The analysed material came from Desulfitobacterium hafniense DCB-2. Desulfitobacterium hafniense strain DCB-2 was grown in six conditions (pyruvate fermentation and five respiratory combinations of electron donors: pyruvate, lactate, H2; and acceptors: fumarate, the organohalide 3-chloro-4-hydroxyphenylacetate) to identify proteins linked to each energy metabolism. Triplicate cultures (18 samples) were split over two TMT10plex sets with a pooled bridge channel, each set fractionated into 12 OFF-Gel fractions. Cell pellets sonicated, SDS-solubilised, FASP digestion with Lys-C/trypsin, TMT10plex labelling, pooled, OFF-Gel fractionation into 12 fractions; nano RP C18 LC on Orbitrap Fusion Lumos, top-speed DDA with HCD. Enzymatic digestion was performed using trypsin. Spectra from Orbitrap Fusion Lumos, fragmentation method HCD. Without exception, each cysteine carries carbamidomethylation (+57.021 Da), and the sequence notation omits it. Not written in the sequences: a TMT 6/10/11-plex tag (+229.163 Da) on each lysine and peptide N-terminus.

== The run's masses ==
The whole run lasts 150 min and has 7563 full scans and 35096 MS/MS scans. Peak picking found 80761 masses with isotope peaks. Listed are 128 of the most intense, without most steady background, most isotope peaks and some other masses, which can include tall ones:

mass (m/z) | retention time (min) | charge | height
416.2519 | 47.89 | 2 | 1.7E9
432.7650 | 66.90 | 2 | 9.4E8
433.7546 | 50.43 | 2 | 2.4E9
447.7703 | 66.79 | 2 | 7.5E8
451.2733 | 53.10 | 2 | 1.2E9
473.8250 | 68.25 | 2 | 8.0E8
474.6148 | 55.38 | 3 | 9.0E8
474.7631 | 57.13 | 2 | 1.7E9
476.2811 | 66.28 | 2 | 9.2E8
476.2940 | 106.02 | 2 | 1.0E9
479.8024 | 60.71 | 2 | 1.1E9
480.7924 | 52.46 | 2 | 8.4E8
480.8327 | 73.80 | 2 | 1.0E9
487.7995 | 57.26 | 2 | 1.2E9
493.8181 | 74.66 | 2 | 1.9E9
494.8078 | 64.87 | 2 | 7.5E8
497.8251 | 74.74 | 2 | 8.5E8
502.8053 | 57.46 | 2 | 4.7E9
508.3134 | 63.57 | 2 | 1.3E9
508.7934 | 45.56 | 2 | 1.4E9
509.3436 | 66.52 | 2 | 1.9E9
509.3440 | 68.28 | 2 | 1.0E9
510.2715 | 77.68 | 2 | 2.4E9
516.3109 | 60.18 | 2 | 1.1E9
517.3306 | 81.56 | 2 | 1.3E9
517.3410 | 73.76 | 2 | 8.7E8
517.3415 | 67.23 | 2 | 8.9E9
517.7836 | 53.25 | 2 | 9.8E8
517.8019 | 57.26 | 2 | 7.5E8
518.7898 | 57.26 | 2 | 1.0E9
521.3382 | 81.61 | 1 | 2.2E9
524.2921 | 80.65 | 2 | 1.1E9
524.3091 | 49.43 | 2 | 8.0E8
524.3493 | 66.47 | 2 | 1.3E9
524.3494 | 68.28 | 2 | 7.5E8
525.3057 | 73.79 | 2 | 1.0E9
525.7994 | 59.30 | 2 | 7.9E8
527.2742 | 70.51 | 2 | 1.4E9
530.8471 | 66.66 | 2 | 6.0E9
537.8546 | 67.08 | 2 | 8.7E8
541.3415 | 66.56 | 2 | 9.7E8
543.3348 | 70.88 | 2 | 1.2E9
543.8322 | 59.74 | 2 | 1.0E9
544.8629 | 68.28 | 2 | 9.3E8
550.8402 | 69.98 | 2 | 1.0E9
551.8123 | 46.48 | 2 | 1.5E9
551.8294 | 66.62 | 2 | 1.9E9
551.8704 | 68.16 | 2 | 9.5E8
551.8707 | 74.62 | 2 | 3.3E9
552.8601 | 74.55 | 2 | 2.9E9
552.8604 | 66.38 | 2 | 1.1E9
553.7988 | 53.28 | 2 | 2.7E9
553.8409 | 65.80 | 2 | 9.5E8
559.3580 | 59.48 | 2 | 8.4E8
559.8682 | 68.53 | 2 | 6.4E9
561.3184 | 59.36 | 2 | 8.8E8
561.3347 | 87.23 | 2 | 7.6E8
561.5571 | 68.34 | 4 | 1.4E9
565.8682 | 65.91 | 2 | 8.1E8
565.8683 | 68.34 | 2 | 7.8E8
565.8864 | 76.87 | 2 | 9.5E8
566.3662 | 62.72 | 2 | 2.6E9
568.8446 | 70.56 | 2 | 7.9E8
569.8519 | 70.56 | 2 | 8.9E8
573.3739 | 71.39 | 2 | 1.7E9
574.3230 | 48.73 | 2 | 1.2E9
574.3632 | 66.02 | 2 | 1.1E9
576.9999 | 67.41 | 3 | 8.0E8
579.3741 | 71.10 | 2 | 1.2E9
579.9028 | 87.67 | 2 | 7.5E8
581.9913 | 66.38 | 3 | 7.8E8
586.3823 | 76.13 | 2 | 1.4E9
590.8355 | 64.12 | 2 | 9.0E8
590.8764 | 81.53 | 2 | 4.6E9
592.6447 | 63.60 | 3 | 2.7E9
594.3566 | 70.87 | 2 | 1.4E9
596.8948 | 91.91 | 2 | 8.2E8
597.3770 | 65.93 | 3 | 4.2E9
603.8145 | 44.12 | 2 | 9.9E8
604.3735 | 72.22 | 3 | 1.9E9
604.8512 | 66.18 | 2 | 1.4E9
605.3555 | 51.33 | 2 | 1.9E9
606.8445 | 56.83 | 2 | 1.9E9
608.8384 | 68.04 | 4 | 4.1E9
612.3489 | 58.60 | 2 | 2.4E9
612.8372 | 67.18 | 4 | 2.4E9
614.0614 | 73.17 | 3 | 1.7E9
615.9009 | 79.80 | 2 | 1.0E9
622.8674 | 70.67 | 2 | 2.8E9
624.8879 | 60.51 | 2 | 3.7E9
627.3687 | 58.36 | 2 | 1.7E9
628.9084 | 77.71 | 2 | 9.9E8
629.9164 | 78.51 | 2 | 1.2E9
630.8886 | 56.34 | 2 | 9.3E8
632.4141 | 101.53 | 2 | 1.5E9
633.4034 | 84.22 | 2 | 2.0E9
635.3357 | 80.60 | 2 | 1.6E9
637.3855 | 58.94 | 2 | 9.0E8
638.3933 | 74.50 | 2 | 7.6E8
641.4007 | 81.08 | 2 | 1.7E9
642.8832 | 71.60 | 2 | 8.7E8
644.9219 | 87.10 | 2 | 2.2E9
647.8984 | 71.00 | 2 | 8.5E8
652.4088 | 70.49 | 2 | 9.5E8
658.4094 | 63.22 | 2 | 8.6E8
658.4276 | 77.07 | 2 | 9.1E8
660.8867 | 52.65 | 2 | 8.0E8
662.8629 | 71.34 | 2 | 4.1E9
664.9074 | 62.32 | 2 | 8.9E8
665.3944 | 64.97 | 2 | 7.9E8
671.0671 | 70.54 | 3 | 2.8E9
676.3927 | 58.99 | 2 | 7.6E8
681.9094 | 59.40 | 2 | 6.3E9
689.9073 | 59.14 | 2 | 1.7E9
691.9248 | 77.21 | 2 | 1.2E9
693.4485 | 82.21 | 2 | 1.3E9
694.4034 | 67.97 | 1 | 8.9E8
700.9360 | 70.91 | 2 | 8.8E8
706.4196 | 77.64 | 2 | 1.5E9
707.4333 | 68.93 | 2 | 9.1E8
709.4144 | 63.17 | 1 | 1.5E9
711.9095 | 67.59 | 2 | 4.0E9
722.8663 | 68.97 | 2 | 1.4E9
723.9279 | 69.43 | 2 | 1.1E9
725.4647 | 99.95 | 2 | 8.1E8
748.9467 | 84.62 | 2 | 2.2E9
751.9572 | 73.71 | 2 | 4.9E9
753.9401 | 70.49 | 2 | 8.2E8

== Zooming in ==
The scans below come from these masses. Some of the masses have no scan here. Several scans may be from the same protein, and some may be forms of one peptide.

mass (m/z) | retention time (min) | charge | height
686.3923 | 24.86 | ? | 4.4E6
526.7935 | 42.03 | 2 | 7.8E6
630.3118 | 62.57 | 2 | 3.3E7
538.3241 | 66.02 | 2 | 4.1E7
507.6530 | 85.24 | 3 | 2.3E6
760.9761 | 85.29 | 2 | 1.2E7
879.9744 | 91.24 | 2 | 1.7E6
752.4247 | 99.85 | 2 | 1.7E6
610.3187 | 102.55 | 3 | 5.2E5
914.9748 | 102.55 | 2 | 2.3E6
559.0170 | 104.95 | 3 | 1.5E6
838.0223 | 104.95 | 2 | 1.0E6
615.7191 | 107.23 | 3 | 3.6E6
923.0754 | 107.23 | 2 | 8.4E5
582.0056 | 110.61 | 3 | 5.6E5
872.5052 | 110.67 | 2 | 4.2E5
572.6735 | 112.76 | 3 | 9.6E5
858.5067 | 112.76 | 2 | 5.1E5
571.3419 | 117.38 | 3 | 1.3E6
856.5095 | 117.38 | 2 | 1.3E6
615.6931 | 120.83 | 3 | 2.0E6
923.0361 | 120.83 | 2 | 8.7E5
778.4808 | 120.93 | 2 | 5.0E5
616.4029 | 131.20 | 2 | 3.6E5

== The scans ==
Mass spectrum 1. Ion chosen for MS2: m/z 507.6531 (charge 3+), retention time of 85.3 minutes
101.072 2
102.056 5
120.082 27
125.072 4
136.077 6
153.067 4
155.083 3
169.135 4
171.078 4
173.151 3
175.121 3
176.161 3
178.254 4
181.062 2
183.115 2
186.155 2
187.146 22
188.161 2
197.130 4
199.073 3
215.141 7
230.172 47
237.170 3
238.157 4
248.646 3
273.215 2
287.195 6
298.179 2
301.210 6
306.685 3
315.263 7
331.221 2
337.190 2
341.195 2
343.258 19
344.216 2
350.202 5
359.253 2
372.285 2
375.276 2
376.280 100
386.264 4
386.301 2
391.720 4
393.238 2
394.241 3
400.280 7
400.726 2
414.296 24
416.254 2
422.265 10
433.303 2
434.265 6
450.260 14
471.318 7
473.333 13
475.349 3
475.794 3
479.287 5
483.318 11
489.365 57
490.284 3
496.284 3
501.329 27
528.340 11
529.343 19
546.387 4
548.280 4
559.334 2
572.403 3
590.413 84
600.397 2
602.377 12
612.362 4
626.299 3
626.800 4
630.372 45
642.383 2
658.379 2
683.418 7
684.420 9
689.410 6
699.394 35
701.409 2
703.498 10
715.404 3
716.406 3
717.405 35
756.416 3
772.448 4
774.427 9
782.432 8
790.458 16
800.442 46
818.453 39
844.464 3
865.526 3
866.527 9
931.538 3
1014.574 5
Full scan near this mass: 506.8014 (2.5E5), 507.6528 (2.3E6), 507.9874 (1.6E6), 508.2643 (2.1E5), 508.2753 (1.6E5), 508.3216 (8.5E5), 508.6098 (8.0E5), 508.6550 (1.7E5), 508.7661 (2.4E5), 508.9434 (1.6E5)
Peak identities: 376.280 [y1 +K], 489.365 [y2 +L], 590.413 [y3 +T], 703.498 [y4 +I], 343.258 [b1 +L], 414.296 [b2 +A], 501.329 [b3 +S], 630.372 [b4 +E], 717.405 [b5 +S], 818.453 [b6 +T], 931.538 [b7 +I], 359.253 [y1-NH3], 572.403 [y3-H2O], 287.195 [y3-NH3++], 483.318 [b3-H2O], 612.362 [b4-H2O], 699.394 [b5-H2O], 800.442 [b6-H2O], 1014.574 [b8-H2O], 315.263 [a1], 386.301 [a2], 473.333 [a3], 602.377 [a4], 689.410 [a5], 790.458 [a6], 187.146 [int TI-CO], 197.130 [int TI-H2O], 215.141 [int TI], 102.056 [immonium E], 230.172 [cleaved tag]
Candidate: LASESTITLK [0.99]
From: Transcriptional regulator, LysR family (Dhaf_4911, B8G0G9)

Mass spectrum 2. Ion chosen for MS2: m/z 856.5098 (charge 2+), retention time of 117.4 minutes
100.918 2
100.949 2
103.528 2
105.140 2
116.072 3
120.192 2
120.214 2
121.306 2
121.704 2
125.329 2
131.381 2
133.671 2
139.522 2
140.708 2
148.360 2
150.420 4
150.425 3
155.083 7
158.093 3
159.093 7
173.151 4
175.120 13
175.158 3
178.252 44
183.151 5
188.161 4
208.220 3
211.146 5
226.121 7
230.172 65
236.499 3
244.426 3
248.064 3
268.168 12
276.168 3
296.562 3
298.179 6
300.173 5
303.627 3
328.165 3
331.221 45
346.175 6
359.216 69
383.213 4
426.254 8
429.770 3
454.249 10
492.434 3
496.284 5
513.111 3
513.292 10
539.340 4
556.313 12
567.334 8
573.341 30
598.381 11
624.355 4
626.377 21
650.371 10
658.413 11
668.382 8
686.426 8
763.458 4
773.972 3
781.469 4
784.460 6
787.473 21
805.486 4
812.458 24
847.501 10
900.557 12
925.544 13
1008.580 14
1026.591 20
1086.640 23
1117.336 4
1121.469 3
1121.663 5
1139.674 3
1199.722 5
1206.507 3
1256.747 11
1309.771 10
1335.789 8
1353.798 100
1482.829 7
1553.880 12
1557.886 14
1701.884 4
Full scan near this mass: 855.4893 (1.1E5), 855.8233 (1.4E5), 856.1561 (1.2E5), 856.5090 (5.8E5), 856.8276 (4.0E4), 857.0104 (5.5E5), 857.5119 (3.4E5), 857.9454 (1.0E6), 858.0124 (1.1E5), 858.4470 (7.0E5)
Peak identities: 175.120 [y1 +R], 276.168 [y2 +T], 573.341 [y5 +PLS], 686.426 [y6 +I], 787.473 [y7 +T], 900.557 [y8 +L], 1086.640 [y9 +W], 1199.722 [y10 +L], 1256.747 [y11 +G], 1353.798 [y12 +P], 359.216 [b1 +E], 513.292 [b3 +PG], 626.377 [b4 +L], 812.458 [b5 +W], 925.544 [b6 +L], 1026.591 [b7 +T], 1139.674 [b8 +I], 158.093 [y1-NH3], 346.175 [y3-NH3], 556.313 [y5-NH3], 1335.789 [y12-H2O], 1008.580 [b7-H2O], 1121.663 [b8-H2O], 331.221 [a1], 598.381 [a4], 784.460 [a5], 847.501 [p-H2O++], 155.083 [int PG], 183.151 [int IP-CO], 211.146 [int IP], 268.168 [int PGL], 298.179 [int PLS], 300.173 [int LW], 454.249 [int PGLW], 567.334 [int PGLWL], 668.382 [int PGLWLT], 159.093 [immonium W], 230.172 [cleaved tag]
Candidate: EPGLWLTIPLSTR [0.99]
From: Band 7 protein (Dhaf_0786, B8FWW4)

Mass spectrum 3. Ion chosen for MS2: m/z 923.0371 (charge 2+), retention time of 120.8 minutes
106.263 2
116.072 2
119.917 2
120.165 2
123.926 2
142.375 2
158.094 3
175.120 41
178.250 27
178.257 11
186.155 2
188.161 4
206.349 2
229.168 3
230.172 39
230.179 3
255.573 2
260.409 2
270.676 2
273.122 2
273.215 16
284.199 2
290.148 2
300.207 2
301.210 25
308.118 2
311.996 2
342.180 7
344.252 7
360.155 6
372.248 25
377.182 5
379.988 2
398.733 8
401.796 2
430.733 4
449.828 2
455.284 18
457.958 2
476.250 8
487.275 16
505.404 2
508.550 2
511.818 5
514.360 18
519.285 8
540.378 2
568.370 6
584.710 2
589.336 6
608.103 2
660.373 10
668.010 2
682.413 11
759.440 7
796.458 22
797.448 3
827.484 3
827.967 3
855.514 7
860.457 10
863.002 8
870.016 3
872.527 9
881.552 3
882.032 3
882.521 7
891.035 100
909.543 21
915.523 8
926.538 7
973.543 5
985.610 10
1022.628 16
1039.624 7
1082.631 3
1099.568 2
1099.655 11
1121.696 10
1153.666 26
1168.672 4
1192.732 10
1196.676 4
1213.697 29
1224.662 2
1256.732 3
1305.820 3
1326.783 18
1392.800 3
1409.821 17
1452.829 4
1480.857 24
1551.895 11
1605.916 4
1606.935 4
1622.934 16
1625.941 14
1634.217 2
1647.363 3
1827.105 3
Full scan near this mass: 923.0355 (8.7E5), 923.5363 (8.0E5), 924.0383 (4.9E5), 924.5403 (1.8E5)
Peak identities: 175.120 [y1 +R], 290.148 [y2 +D], 377.182 [y3 +S], 476.250 [y4 +V], 589.336 [y5 +I], 660.373 [y6 +A], 759.440 [y7 +V], 872.527 [y8 +L], 985.610 [y9 +L], 1099.655 [y10 +N], 1213.697 [y11 +N], 1326.783 [y12 +I], 301.210 [b1 +A], 372.248 [b2 +A], 519.285 [b3 +M[Oxidation]], 860.457 [b6 +INN], 973.543 [b7 +L], 1256.732 [b10 +LVA], 158.094 [y1-NH3], 273.122 [y2-NH3], 360.155 [y3-NH3], 1082.631 [y10-NH3], 1196.676 [y11-NH3], 1409.821 [y13-CH4SO], 1480.857 [y14-CH4SO], 455.284 [b3-CH4SO], 568.370 [b4-CH4SO], 682.413 [b5-CH4SO], 796.458 [b6-CH4SO], 909.543 [b7-CH4SO], 1022.628 [b8-CH4SO], 1121.696 [b9-CH4SO], 1168.672 [b9-NH3], 1192.732 [b10-CH4SO], 1305.820 [b11-CH4SO], 273.215 [a1], 344.252 [a2], 891.035 [p-CH4SO++], 284.199 [int LVA], 342.180 [int INN], 230.172 [cleaved tag]
Candidate: AAM[Oxidation]INNLLVAIVSDR [0.99]
From: Band 7 protein (Dhaf_0786, B8FWW4)

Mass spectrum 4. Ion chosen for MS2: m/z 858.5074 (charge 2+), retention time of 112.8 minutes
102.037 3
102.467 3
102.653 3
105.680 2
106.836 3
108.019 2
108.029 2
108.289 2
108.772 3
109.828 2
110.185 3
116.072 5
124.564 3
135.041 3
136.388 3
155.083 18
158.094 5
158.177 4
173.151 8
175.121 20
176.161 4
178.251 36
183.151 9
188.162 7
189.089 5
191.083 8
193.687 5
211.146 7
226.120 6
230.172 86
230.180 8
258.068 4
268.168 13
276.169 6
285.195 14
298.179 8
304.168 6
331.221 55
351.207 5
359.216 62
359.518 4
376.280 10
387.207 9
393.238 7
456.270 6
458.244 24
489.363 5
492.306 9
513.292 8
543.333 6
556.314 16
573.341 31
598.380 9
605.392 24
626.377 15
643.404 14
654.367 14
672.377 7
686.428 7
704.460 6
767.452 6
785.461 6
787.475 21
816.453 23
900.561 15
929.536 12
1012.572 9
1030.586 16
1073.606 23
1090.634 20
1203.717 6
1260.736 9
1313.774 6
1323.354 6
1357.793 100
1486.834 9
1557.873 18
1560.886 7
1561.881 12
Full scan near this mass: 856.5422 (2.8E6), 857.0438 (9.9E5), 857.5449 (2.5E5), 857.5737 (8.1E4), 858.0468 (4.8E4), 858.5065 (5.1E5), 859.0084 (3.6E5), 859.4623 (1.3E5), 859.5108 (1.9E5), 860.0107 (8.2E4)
Against scan 2, the neutral mass is about 4.00 Da heavier. The peaks in common include that scan's b3, b4, y1, y2, y5, y6, y7 and y8. Shifted by that mass: that scan's b5 to 816.453, b6 to 929.536, b7 to 1030.586, y9 to 1090.634, y10 to 1203.717.
Peak identities: 175.121 [y1 +R], 276.169 [y2 +T], 573.341 [y5 +PLS], 686.428 [y6 +I], 787.475 [y7 +T], 900.561 [y8 +L], 1090.634 [y9 +W[Trp->Kynurenin]], 1203.717 [y10 +L], 1260.736 [y11 +G], 1357.793 [y12 +P], 359.216 [b1 +E], 456.270 [b2 +P], 513.292 [b3 +G], 626.377 [b4 +L], 816.453 [b5 +W[Trp->Kynurenin]], 929.536 [b6 +L], 1030.586 [b7 +T], 158.094 [y1-NH3], 556.314 [y5-NH3], 1073.606 [y9-NH3], 1012.572 [b7-H2O], 331.221 [a1], 598.380 [a4], 155.083 [int PG], 183.151 [int IP-CO], 189.089 [int ST], 211.146 [int IP], 268.168 [int PGL], 298.179 [int PLS], 304.168 [int LW[Trp->Kynurenin]], 458.244 [int PGLW[Trp->Kynurenin]], 672.377 [int PGLW[Trp->Kynurenin]LT], 230.172 [cleaved tag]
Candidate: EPGLW[Trp->Kynurenin]LTIPLSTR [0.90]
From: Band 7 protein (Dhaf_0786, B8FWW4)

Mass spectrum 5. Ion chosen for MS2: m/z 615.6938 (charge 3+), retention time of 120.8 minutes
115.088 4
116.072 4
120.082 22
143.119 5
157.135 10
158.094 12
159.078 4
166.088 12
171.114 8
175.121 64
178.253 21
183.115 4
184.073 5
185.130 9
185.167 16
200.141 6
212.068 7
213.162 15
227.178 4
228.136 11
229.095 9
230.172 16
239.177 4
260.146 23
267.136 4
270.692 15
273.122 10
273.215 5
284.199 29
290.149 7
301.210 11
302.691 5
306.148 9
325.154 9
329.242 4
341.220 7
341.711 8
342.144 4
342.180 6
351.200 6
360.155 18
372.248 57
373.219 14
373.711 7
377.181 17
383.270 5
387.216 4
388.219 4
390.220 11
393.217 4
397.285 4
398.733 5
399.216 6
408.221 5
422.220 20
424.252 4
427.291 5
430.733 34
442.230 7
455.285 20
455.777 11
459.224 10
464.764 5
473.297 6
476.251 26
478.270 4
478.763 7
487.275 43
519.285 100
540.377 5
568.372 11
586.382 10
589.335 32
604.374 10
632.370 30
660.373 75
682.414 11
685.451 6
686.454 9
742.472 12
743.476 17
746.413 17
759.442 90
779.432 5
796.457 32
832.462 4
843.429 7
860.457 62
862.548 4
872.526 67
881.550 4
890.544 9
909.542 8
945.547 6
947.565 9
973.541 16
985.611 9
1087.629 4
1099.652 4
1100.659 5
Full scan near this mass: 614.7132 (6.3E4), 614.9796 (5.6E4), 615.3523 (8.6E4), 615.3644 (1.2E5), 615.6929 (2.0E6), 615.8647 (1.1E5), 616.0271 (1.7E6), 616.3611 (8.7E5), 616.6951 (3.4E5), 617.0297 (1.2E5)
The same neutral mass as scan 3, at another charge and at about the same time. Recurring here: scan 3's y3, y4, y5, y6, y7, y8, y9 and y10.
Peak identities: 175.121 [y1 +R], 290.149 [y2 +D], 377.181 [y3 +S], 476.251 [y4 +V], 589.335 [y5 +I], 660.373 [y6 +A], 759.442 [y7 +V], 872.526 [y8 +L], 985.611 [y9 +L], 1099.652 [y10 +N], 301.210 [b1 +A], 372.248 [b2 +A], 519.285 [b3 +M[Oxidation]], 632.370 [b4 +I], 746.413 [b5 +N], 860.457 [b6 +N], 973.541 [b7 +L], 158.094 [y1-NH3], 273.122 [y2-NH3], 360.155 [y3-NH3], 459.224 [y4-NH3], 455.285 [b3-CH4SO], 568.372 [b4-CH4SO], 682.414 [b5-CH4SO], 796.457 [b6-CH4SO], 843.429 [b6-NH3], 909.542 [b7-CH4SO], 273.215 [a1], 604.374 [a4], 832.462 [a6], 945.547 [a7], 143.119 [int VA-CO], 157.135 [int AI-CO], 171.114 [int VA], 185.130 [int AI], 185.167 [int LV-CO], 200.141 [int IN-CO], 213.162 [int LV], 227.178 [int LL], 228.136 [int IN], 229.095 [int NN], 284.199 [int LVA], 341.220 [int NLL], 342.180 [int INN], 383.270 [int VAIV], 397.285 [int LLVA], 230.172 [cleaved tag], 1100.659 [y10 iso1]
Candidate: AAM[Oxidation]INNLLVAIVSDR [0.99]
From: Band 7 protein (Dhaf_0786, B8FWW4)

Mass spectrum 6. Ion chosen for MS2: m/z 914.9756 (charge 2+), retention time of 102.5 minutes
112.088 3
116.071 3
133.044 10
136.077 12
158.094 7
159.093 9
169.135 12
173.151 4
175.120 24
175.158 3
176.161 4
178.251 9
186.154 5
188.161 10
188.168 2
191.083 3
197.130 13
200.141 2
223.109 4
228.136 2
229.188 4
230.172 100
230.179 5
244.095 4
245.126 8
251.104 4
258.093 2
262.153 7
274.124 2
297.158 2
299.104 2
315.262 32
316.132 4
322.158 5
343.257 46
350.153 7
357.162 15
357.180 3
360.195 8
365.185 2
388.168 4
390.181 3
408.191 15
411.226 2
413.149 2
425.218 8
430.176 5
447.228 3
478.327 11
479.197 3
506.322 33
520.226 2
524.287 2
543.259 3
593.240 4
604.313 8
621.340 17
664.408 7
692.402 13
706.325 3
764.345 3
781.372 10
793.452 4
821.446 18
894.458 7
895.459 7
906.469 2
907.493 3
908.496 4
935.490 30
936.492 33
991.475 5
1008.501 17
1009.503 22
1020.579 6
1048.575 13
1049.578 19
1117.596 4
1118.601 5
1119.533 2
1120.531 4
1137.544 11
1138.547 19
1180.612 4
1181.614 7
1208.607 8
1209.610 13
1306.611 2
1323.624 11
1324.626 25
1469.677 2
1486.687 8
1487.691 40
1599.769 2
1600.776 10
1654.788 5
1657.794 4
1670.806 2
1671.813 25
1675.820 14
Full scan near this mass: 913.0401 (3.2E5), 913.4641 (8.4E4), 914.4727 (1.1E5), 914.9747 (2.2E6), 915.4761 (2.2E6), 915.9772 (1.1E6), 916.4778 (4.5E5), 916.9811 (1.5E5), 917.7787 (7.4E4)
Peak identities: 175.120 [y1 +R], 262.153 [y2 +S], 425.218 [y3 +Y], 524.287 [y4 +V], 621.340 [y5 +P], 781.372 [y6 +C], 894.458 [y7 +L], 1008.501 [y8 +N], 1137.544 [y9 +E], 1323.624 [y10 +W], 1486.687 [y11 +Y], 343.257 [b1 +L], 506.322 [b2 +Y], 692.402 [b3 +W], 821.446 [b4 +E], 935.490 [b5 +N], 1048.575 [b6 +L], 1208.607 [b7 +C], 158.094 [y1-NH3], 245.126 [y2-NH3], 408.191 [y3-NH3], 604.313 [y5-NH3], 764.345 [y6-NH3], 991.475 [y8-NH3], 1119.533 [y9-H2O], 315.262 [a1], 478.327 [a2], 664.408 [a3], 793.452 [a4], 907.493 [a5], 1020.579 [a6], 1180.612 [a7], 169.135 [int PV-CO], 197.130 [int PV], 200.141 [int NL-CO], 223.109 [int YS-CO], 228.136 [int NL], 244.095 [int EN], 251.104 [int YS], 258.093 [int CP], 274.124 [int LC], 316.132 [int WE], 322.158 [int YW-CO], 350.153 [int YW], 357.162 [int CPV], 357.180 [int ENL], 360.195 [int PVY], 388.168 [int NLC], 430.176 [int WEN], 447.228 [int PVYS], 479.197 [int YWE], 520.226 [int CPVY], 543.259 [int WENL], 593.240 [int YWEN], 112.088 [immonium R-NH3], 133.044 [immonium C(cam)], 136.077 [immonium Y], 159.093 [immonium W], 230.172 [cleaved tag], 895.459 [y7 iso1], 936.492 [b5 iso1]
Candidate: LYWENLCPVYSR [0.99]
From: Rhamnan synthesis F (Dhaf_4462, B8FVR3)

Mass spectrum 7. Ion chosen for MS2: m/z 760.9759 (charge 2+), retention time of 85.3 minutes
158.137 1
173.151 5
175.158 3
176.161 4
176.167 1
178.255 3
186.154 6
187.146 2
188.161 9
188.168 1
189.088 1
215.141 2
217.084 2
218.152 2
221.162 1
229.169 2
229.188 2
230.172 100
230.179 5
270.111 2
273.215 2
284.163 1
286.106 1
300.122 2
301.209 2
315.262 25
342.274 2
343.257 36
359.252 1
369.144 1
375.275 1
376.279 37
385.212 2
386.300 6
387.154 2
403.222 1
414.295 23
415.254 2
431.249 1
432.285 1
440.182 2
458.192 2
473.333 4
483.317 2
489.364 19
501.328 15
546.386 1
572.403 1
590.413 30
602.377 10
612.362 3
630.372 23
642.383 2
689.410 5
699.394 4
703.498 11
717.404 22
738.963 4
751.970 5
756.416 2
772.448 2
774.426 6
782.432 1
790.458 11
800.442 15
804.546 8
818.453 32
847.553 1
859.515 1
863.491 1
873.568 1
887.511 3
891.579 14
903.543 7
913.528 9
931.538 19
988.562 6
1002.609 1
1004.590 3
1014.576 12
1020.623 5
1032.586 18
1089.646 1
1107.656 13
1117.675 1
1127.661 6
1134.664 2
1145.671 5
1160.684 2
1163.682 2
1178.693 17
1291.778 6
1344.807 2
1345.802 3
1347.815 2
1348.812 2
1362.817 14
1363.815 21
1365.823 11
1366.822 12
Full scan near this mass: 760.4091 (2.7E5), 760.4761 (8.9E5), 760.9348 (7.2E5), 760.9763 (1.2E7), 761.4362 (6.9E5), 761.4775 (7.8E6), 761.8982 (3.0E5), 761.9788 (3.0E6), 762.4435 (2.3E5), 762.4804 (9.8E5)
The same neutral mass as scan 1, in a different charge state and at about the same time. The peaks in common include that scan's b4, b5, b6, b7, y1, y2, y3 and y4.
Peak identities: 376.279 [y1 +K], 489.364 [y2 +L], 590.413 [y3 +T], 703.498 [y4 +I], 804.546 [y5 +T], 891.579 [y6 +S], 1020.623 [y7 +E], 1107.656 [y8 +S], 1178.693 [y9 +A], 343.257 [b1 +L], 414.295 [b2 +A], 501.328 [b3 +S], 630.372 [b4 +E], 717.404 [b5 +S], 818.453 [b6 +T], 931.538 [b7 +I], 1032.586 [b8 +T], 1145.671 [b9 +L], 359.252 [y1-NH3], 572.403 [y3-H2O], 873.568 [y6-H2O], 1002.609 [y7-H2O], 1089.646 [y8-H2O], 1160.684 [y9-H2O], 483.317 [b3-H2O], 612.362 [b4-H2O], 699.394 [b5-H2O], 800.442 [b6-H2O], 913.528 [b7-H2O], 1014.576 [b8-H2O], 1127.661 [b9-H2O], 315.262 [a1], 386.300 [a2], 473.333 [a3], 602.377 [a4], 689.410 [a5], 790.458 [a6], 903.543 [a7], 1004.590 [a8], 1117.675 [a9], 751.970 [p-H2O++], 187.146 [int TI-CO], 189.088 [int ST], 215.141 [int TI], 217.084 [int SE], 403.222 [int STIT], 230.172 [cleaved tag]
Candidate: LASESTITLK [0.99]
From: Transcriptional regulator, LysR family (Dhaf_4911, B8G0G9)

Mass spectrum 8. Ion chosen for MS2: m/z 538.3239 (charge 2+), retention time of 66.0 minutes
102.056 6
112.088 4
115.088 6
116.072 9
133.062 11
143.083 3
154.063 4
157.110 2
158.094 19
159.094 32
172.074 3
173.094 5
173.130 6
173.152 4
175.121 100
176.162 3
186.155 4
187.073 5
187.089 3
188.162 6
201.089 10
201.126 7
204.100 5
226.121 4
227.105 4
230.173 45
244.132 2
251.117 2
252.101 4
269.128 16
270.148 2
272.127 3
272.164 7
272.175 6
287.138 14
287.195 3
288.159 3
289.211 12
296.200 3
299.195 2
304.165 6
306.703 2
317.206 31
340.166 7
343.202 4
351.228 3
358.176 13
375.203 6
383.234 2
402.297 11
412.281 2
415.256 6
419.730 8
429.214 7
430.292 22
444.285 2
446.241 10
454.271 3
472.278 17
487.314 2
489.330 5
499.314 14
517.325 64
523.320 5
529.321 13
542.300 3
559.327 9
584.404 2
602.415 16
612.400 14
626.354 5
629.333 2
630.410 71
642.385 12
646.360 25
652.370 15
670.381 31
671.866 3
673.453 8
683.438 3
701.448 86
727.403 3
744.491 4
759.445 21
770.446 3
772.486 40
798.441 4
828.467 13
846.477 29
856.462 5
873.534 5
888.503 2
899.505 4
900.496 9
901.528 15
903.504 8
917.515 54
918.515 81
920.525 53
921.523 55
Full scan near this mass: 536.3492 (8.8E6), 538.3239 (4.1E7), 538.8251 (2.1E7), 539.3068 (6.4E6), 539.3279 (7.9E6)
Peak identities: 175.121 [y1 +R], 304.165 [y2 +E], 375.203 [y3 +A], 446.241 [y4 +A], 559.327 [y5 +L], 646.360 [y6 +S], 759.445 [y7 +I], 317.206 [b1 +S], 430.292 [b2 +I], 517.325 [b3 +S], 630.410 [b4 +L], 701.448 [b5 +A], 772.486 [b6 +A], 901.528 [b7 +E], 157.110 [y1-H2O], 158.094 [y1-NH3], 287.138 [y2-NH3], 358.176 [y3-NH3], 429.214 [y4-NH3], 542.300 [y5-NH3], 629.333 [y6-NH3], 412.281 [b2-H2O], 499.314 [b3-H2O], 612.400 [b4-H2O], 683.438 [b5-H2O], 289.211 [a1], 402.297 [a2], 489.330 [a3], 602.415 [a4], 673.453 [a5], 744.491 [a6], 873.534 [a7], 529.321 [p-H2O++], 115.088 [int AA-CO], 143.083 [int AA], 173.094 [int AE-CO], 173.130 [int IS-CO], 201.089 [int AE], 201.126 [int IS], 272.127 [int AAE], 272.164 [int SLA], 343.202 [int SLAA], 102.056 [immonium E], 112.088 [immonium R-NH3], 230.173 [cleaved tag]
Candidate: SISLAAER [0.60]; alternatively SISIAAER [0.35]
From: Transcriptional regulator, LysR family (Dhaf_4911, B8G0G9)

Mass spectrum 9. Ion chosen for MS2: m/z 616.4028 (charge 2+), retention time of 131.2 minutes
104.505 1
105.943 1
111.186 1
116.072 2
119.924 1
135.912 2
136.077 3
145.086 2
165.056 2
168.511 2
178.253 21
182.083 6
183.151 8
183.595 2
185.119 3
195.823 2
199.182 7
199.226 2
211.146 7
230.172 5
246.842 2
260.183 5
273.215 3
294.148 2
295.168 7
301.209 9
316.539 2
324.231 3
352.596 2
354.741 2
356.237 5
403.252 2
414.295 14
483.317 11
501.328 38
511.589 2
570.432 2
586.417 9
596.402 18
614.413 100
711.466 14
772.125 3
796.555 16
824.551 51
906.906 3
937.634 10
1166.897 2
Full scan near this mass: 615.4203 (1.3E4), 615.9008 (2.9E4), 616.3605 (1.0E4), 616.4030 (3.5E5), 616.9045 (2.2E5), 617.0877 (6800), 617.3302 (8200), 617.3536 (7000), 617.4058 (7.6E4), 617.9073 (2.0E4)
Peak identities: 182.083 [y1 +Y], 295.168 [y2 +L], 301.209 [b1 +A], 414.295 [b2 +L], 501.328 [b3 +S], 614.413 [b4 +L], 711.466 [b5 +P], 824.551 [b6 +I], 937.634 [b7 +L], 483.317 [b3-H2O], 596.402 [b4-H2O], 273.215 [a1], 586.417 [a4], 796.555 [a6], 183.151 [int LP-CO], 211.146 [int LP], 324.231 [int LPI], 136.077 [immonium Y], 230.172 [cleaved tag]
Candidate: ALSLPILLY [0.99]
From: Transcriptional regulator, LysR family (Dhaf_4911, B8G0G9)

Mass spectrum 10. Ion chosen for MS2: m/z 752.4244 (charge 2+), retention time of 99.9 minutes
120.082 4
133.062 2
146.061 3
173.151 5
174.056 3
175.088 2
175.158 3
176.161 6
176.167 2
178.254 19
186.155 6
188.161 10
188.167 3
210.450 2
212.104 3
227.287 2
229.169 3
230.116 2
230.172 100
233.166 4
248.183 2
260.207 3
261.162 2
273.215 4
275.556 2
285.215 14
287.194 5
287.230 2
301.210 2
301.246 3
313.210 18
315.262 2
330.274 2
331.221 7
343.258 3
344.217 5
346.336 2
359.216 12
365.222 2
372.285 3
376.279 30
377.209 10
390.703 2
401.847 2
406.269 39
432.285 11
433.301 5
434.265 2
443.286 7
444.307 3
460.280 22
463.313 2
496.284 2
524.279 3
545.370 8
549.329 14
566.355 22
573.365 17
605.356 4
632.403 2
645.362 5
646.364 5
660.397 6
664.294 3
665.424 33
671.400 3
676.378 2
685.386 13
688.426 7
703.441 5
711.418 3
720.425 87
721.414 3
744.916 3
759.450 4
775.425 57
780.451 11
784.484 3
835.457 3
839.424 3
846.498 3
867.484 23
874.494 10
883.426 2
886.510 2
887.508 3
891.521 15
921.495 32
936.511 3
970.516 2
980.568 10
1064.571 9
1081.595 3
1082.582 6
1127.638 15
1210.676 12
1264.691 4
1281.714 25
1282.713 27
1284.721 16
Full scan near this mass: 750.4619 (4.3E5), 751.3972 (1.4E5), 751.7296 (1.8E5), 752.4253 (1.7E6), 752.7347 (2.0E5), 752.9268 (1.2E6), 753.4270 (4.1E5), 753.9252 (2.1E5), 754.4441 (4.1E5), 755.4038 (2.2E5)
Peak identities: 376.279 [y1 +K], 566.355 [y2 +W[Trp->Kynurenin]], 665.424 [y3 +V], 780.451 [y4 +D], 867.484 [y5 +S], 980.568 [y6 +L], 1127.638 [y7 +F], 377.209 [b1 +M[Oxidation]], 524.279 [b2 +F], 839.424 [b5 +LSD], 549.329 [y2-NH3], 460.280 [b2-CH4SO], 573.365 [b3-CH4SO], 660.397 [b4-CH4SO], 775.425 [b5-CH4SO], 874.494 [b6-CH4SO], 1064.571 [b7-CH4SO], 496.284 [a2], 720.425 [p-CH4SO++], 120.082 [immonium F], 230.172 [cleaved tag]
Candidate: M[Oxidation]FLSDVW[Trp->Kynurenin]K [0.90]
From: Rhamnan synthesis F (Dhaf_4462, B8FVR3)

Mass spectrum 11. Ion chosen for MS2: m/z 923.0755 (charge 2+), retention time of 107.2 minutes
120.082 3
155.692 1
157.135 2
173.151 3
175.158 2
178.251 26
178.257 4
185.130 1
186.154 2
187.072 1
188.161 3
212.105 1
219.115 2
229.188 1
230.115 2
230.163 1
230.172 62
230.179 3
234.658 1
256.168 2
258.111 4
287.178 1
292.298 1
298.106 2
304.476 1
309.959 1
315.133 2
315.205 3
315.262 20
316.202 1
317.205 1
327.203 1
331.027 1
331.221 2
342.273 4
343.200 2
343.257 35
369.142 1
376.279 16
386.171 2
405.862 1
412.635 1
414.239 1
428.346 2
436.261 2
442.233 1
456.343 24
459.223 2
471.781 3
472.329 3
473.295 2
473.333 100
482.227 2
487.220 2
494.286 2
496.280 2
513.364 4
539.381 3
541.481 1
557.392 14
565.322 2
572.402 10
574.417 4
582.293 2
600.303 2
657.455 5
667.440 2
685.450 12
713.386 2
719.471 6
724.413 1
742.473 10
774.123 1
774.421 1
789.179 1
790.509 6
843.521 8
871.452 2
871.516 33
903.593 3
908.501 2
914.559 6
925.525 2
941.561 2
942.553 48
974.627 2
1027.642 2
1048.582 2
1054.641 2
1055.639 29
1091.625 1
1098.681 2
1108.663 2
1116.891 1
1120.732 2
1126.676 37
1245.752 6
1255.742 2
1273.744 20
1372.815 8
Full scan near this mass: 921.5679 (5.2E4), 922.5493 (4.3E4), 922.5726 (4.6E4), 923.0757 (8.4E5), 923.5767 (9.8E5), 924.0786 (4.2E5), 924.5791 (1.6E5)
Peak identities: 376.279 [y1 +K], 473.333 [y2 +P], 572.402 [y3 +V], 719.471 [y4 +F], 790.509 [y5 +A], 903.593 [y6 +I], 974.627 [y7 +A], 343.257 [b1 +I], 456.343 [b2 +L], 557.392 [b3 +T], 685.450 [b4 +Q], 742.473 [b5 +G], 871.516 [b6 +E], 942.553 [b7 +A], 1055.639 [b8 +I], 1126.676 [b9 +A], 1273.744 [b10 +F], 1372.815 [b11 +V], 539.381 [b3-H2O], 667.440 [b4-H2O], 925.525 [b7-NH3], 1108.663 [b9-H2O], 1255.742 [b10-H2O], 315.262 [a1], 428.346 [a2], 657.455 [a4], 843.521 [a6], 1027.642 [a8], 1098.681 [a9], 1245.752 [a10], 914.559 [p-NH3++], 157.135 [int AI-CO], 185.130 [int AI], 187.072 [int GE], 212.105 [int TQ-H2O], 219.115 [int AF], 230.115 [int TQ], 256.168 [int AIA], 258.111 [int GEA], 315.133 [int QGE], 343.200 [int LTQ], 386.171 [int QGEA], 120.082 [immonium F], 230.172 [cleaved tag]
Candidate: ILTQGEAIAFVPK [0.99]
From: Transcriptional regulator, LysR family (Dhaf_4911, B8G0G9)

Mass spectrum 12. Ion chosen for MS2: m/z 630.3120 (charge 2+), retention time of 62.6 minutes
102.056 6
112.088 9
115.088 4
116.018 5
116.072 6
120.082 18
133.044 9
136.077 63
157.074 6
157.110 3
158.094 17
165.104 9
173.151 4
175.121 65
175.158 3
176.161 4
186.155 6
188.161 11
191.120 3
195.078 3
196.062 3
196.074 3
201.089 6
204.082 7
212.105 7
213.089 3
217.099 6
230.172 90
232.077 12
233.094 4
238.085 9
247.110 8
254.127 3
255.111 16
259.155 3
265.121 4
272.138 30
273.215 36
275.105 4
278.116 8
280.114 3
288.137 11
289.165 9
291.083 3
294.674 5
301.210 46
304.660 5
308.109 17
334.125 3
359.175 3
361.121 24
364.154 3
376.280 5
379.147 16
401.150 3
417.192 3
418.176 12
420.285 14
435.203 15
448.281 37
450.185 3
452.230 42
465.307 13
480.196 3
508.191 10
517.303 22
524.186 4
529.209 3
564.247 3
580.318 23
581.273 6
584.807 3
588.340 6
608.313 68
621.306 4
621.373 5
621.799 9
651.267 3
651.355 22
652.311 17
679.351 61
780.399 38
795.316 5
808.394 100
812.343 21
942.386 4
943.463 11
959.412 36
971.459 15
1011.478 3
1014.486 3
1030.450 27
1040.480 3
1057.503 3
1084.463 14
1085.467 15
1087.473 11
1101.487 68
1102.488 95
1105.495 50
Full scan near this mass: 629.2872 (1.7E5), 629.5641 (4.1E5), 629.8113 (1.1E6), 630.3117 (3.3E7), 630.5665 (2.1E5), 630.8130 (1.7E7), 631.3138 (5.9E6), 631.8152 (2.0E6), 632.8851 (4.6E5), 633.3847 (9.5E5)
Peak identities: 175.121 [y1 +R], 289.165 [y2 +N], 452.230 [y3 +Y], 581.273 [y4 +E], 652.311 [y5 +A], 812.343 [y6 +C], 959.412 [y7 +F], 301.210 [b1 +A], 448.281 [b2 +F], 608.313 [b3 +C], 679.351 [b4 +A], 808.394 [b5 +E], 971.459 [b6 +Y], 157.110 [y1-H2O], 158.094 [y1-NH3], 272.138 [y2-NH3], 435.203 [y3-NH3], 564.247 [y4-NH3], 795.316 [y6-NH3], 942.386 [y7-NH3], 273.215 [a1], 420.285 [a2], 580.318 [a3], 651.355 [a4], 780.399 [a5], 943.463 [a6], 621.306 [p-H2O++], 621.799 [p-NH3++], 201.089 [int AE], 204.082 [int CA-CO], 232.077 [int CA], 278.116 [int YN], 280.114 [int FC-CO], 308.109 [int FC], 361.121 [int CAE], 364.154 [int AEY], 379.147 [int FCA], 508.191 [int FCAE], 524.186 [int CAEY], 102.056 [immonium E], 112.088 [immonium R-NH3], 120.082 [immonium F], 133.044 [immonium C(cam)], 136.077 [immonium Y], 230.172 [cleaved tag]
Candidate: AFCAEYNR [0.99]
From: Rhamnan synthesis F (Dhaf_4462, B8FVR3)

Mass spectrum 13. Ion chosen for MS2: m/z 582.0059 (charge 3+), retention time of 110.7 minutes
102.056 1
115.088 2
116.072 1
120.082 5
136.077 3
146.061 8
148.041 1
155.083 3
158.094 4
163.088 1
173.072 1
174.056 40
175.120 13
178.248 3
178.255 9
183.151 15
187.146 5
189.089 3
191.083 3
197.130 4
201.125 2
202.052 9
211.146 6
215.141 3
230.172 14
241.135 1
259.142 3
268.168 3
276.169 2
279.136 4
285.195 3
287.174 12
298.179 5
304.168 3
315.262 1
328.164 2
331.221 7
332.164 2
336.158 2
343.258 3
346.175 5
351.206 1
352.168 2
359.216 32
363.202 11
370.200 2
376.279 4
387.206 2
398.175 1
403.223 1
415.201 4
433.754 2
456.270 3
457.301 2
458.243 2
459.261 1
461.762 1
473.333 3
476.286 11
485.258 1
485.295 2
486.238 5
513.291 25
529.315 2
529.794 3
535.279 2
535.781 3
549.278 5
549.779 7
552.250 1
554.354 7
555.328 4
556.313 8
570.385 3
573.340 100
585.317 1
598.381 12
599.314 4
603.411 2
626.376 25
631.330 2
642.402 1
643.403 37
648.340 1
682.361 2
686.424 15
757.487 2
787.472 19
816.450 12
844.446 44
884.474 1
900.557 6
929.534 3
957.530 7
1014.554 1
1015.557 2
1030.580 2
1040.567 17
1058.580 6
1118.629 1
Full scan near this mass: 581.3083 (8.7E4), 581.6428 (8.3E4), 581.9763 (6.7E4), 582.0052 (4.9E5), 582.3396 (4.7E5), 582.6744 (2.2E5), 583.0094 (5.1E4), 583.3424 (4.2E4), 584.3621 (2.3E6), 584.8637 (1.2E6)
Relative to scan 2, this peptide measures about 31.99 Da heavier. The peaks in common include scan 2's b3, b4, y1, y2, y5, y6, y7 and y8. Moved by the same mass: that scan's b5 to 844.446, b6 to 957.530, b7 to 1058.580, y9 to 1118.629.
Peak identities: 175.120 [y1 +R], 276.169 [y2 +T], 363.202 [y3 +S], 476.286 [y4 +L], 573.340 [y5 +P], 287.174 [y5++], 686.424 [y6 +I], 787.472 [y7 +T], 900.557 [y8 +L], 1118.629 [y9 +W[Dioxidation]], 359.216 [b1 +E], 456.270 [b2 +P], 513.291 [b3 +G], 626.376 [b4 +L], 844.446 [b5 +W[Dioxidation]], 957.530 [b6 +L], 1058.580 [b7 +T], 158.094 [y1-NH3], 259.142 [y2-NH3], 346.175 [y3-NH3], 459.261 [y4-NH3], 555.328 [y5-H2O], 556.313 [y5-NH3], 1040.567 [b7-H2O], 331.221 [a1], 485.295 [a3], 598.381 [a4], 816.450 [a5], 929.534 [a6], 1030.580 [a7], 155.083 [int PG], 183.151 [int IP-CO], 187.146 [int LT-CO], 189.089 [int ST], 197.130 [int LT-H2O], 201.125 [int LS], 211.146 [int IP], 215.141 [int LT], 268.168 [int PGL], 298.179 [int PLS], 304.168 [int LW[Dioxidation]-CO], 332.164 [int LW[Dioxidation]], 486.238 [int PGLW[Dioxidation]], 102.056 [immonium E], 230.172 [cleaved tag]
Candidate: EPGLW[Dioxidation]LTIPLSTR [0.90]
From: Band 7 protein (Dhaf_0786, B8FWW4)

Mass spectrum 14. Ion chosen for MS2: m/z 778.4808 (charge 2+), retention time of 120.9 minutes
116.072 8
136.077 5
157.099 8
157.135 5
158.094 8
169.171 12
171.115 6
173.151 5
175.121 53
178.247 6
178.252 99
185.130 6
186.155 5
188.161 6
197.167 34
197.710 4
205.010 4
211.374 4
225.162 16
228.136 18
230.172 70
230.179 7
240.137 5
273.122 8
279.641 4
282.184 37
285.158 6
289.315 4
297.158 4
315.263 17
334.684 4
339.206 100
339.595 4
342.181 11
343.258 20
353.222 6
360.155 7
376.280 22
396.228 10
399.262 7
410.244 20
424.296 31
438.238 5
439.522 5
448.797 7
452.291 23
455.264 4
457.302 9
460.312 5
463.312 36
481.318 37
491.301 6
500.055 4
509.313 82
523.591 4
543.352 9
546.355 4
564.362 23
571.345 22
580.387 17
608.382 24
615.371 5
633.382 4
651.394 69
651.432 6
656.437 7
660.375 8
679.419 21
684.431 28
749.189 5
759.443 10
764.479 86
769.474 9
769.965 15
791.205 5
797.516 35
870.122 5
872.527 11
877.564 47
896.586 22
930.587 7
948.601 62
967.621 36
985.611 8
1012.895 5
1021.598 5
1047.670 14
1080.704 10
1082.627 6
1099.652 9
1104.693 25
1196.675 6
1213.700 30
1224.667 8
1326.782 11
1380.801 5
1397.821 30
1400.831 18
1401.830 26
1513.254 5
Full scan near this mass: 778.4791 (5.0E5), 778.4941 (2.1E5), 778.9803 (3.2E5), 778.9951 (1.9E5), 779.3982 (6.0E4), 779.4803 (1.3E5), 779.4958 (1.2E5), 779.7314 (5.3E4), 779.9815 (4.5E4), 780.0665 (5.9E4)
Against scan 5, this peptide measures about 289.11 Da lighter. The peaks in common include that scan's y1, y6, y7, y8, y9 and y10. Moved by the same mass: scan 5's b4 to 343.258 (b1 here), b5 to 457.302 (b2 here), b6 to 571.345 (b3 here), b7 to 684.431 (b4 here).
Peak identities: 175.121 [y1 +R], 660.375 [y6], 759.443 [y7 +V], 872.527 [y8 +L], 985.611 [y9 +L], 1099.652 [y10 +N], 1213.700 [y11 +N], 343.258 [b1 +I], 457.302 [b2 +N], 571.345 [b3 +N], 684.431 [b4 +L], 797.516 [b5 +L], 896.586 [b6 +V], 967.621 [b7 +A], 1080.704 [b8 +I], 158.094 [y1-NH3], 273.122 [y2-NH3], 360.155 [y3-NH3], 1082.627 [y10-NH3], 1196.675 [y11-NH3], 315.263 [a1], 543.352 [a3], 656.437 [a4], 769.474 [p-H2O++], 769.965 [p-NH3++], 342.181 [int NNL], 455.264 [int NNLL], 230.172 [cleaved tag]
Candidate: INNLLVAIVSDR [0.99]
From: Band 7 protein (Dhaf_0786, B8FWW4)

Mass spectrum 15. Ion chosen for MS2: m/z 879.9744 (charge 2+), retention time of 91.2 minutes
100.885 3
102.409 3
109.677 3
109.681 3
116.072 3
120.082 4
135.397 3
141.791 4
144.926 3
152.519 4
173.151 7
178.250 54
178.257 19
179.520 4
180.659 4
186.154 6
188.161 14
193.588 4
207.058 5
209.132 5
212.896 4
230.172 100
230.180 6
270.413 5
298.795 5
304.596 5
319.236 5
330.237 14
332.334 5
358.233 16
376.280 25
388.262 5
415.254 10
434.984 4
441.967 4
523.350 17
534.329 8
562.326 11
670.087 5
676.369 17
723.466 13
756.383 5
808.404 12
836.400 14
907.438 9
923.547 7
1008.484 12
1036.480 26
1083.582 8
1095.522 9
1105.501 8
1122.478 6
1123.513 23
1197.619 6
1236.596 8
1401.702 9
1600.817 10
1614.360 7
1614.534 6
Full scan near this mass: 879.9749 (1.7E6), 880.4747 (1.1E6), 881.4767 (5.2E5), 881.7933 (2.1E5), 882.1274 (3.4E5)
Peak identities: 376.280 [y1 +K], 523.350 [y2 +F], 723.466 [y4 +SI], 923.547 [y6 +AE], 1083.582 [y7 +C], 1197.619 [y8 +N], 358.233 [b1 +Q], 415.254 [b2 +G], 562.326 [b3 +F], 676.369 [b4 +N], 836.400 [b5 +C], 907.438 [b6 +A], 1036.480 [b7 +E], 1123.513 [b8 +S], 1236.596 [b9 +I], 1105.501 [b8-H2O], 330.237 [a1], 534.329 [a3], 808.404 [a5], 1008.484 [a7], 1095.522 [a8], 120.082 [immonium F], 230.172 [cleaved tag]
Candidate: QGFNCAESIFK [0.99]
From: C_GCAxxG_C_C family protein (Dhaf_3781, B8FRN7)

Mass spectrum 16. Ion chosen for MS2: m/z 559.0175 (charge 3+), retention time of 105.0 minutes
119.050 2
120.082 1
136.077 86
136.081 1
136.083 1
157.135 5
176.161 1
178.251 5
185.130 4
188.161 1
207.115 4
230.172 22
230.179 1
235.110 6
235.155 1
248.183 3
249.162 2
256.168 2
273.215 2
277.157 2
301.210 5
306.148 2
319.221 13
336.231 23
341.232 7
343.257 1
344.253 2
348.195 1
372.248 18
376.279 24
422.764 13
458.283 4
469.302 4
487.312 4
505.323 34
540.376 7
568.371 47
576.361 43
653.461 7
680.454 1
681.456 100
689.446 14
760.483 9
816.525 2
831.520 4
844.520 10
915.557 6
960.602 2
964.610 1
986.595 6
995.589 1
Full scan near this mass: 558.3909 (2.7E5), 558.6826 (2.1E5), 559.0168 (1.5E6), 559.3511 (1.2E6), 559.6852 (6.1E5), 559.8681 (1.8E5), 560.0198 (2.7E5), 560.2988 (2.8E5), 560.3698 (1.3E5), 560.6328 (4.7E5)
Peak identities: 376.279 [y1 +K], 505.323 [y2 +E], 576.361 [y3 +A], 689.446 [y4 +L], 760.483 [y5 +A], 831.520 [y6 +A], 301.210 [b1 +A], 372.248 [b2 +A], 469.302 [b3 +P], 568.371 [b4 +V], 681.456 [b5 +L], 844.520 [b6 +Y], 915.557 [b7 +A], 986.595 [b8 +A], 487.312 [y2-H2O], 273.215 [a1], 344.253 [a2], 540.376 [a4], 653.461 [a5], 816.525 [a6], 157.135 [int AL-CO], 185.130 [int AL], 207.115 [int YA-CO], 235.110 [int YA], 249.162 [int LY-CO], 256.168 [int AAL], 277.157 [int LY], 306.148 [int YAA], 348.195 [int LYA], 136.077 [immonium Y], 230.172 [cleaved tag]
Candidate: AAPVLYAALAEK [0.99]
From: Transketolase domain protein (Dhaf_4745, B8FYY8)

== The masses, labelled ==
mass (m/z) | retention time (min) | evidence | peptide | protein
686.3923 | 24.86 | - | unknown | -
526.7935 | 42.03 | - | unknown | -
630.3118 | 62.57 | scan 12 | AFCAEYNR | Rhamnan synthesis F (B8FVR3)
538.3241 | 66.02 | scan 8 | SISLAAER (I or L uncertain) | Transcriptional regulator, LysR family (B8G0G9)
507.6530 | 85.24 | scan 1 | LASESTITLK | Transcriptional regulator, LysR family (B8G0G9)
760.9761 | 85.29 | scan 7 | LASESTITLK | Transcriptional regulator, LysR family (B8G0G9)
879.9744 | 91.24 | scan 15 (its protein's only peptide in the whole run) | QGFNCAESIFK | C_GCAxxG_C_C family protein (B8FRN7) (rests on one peptide)
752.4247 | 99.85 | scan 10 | M[Oxidation]FLSDVW[Trp->Kynurenin]K | Rhamnan synthesis F (B8FVR3)
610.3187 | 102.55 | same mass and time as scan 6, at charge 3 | LYWENLCPVYSR | Rhamnan synthesis F (B8FVR3)
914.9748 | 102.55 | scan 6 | LYWENLCPVYSR | Rhamnan synthesis F (B8FVR3)
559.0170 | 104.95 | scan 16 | AAPVLYAALAEK | Transketolase domain protein (B8FYY8)
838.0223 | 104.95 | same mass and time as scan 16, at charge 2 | AAPVLYAALAEK | Transketolase domain protein (B8FYY8)
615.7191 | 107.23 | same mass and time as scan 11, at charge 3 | ILTQGEAIAFVPK | Transcriptional regulator, LysR family (B8G0G9)
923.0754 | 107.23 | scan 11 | ILTQGEAIAFVPK | Transcriptional regulator, LysR family (B8G0G9)
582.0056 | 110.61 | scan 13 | EPGLW[Dioxidation]LTIPLSTR | Band 7 protein (B8FWW4)
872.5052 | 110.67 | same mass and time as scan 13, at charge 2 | EPGLW[Dioxidation]LTIPLSTR | Band 7 protein (B8FWW4)
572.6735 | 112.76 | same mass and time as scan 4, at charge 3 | EPGLW[Trp->Kynurenin]LTIPLSTR | Band 7 protein (B8FWW4)
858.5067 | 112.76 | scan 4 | EPGLW[Trp->Kynurenin]LTIPLSTR | Band 7 protein (B8FWW4)
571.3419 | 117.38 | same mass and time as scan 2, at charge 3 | EPGLWLTIPLSTR | Band 7 protein (B8FWW4)
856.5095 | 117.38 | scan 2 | EPGLWLTIPLSTR | Band 7 protein (B8FWW4)
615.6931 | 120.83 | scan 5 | AAM[Oxidation]INNLLVAIVSDR | Band 7 protein (B8FWW4)
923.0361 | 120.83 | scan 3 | AAM[Oxidation]INNLLVAIVSDR | Band 7 protein (B8FWW4)
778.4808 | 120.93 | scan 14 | INNLLVAIVSDR | Band 7 protein (B8FWW4)
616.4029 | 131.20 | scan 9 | ALSLPILLY | Transcriptional regulator, LysR family (B8G0G9)

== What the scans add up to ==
- Scans 1, 7, 8, 9 and 11: 4 peptides of Transcriptional regulator, LysR family (Dhaf_4911, B8G0G9). These scans cover residues 17-24, 178-187, 189-197 and 232-244 of its 303 residues.
- Scans 2, 3, 4, 5, 13 and 14: 3 peptides of Band 7 protein (Dhaf_0786, B8FWW4). These scans cover residues 74-86 and 254-268 of its 280 residues.
- Scans 6, 10 and 12: 3 peptides of Rhamnan synthesis F (Dhaf_4462, B8FVR3). These scans cover residues 145-164 and 220-227 of its 606 residues.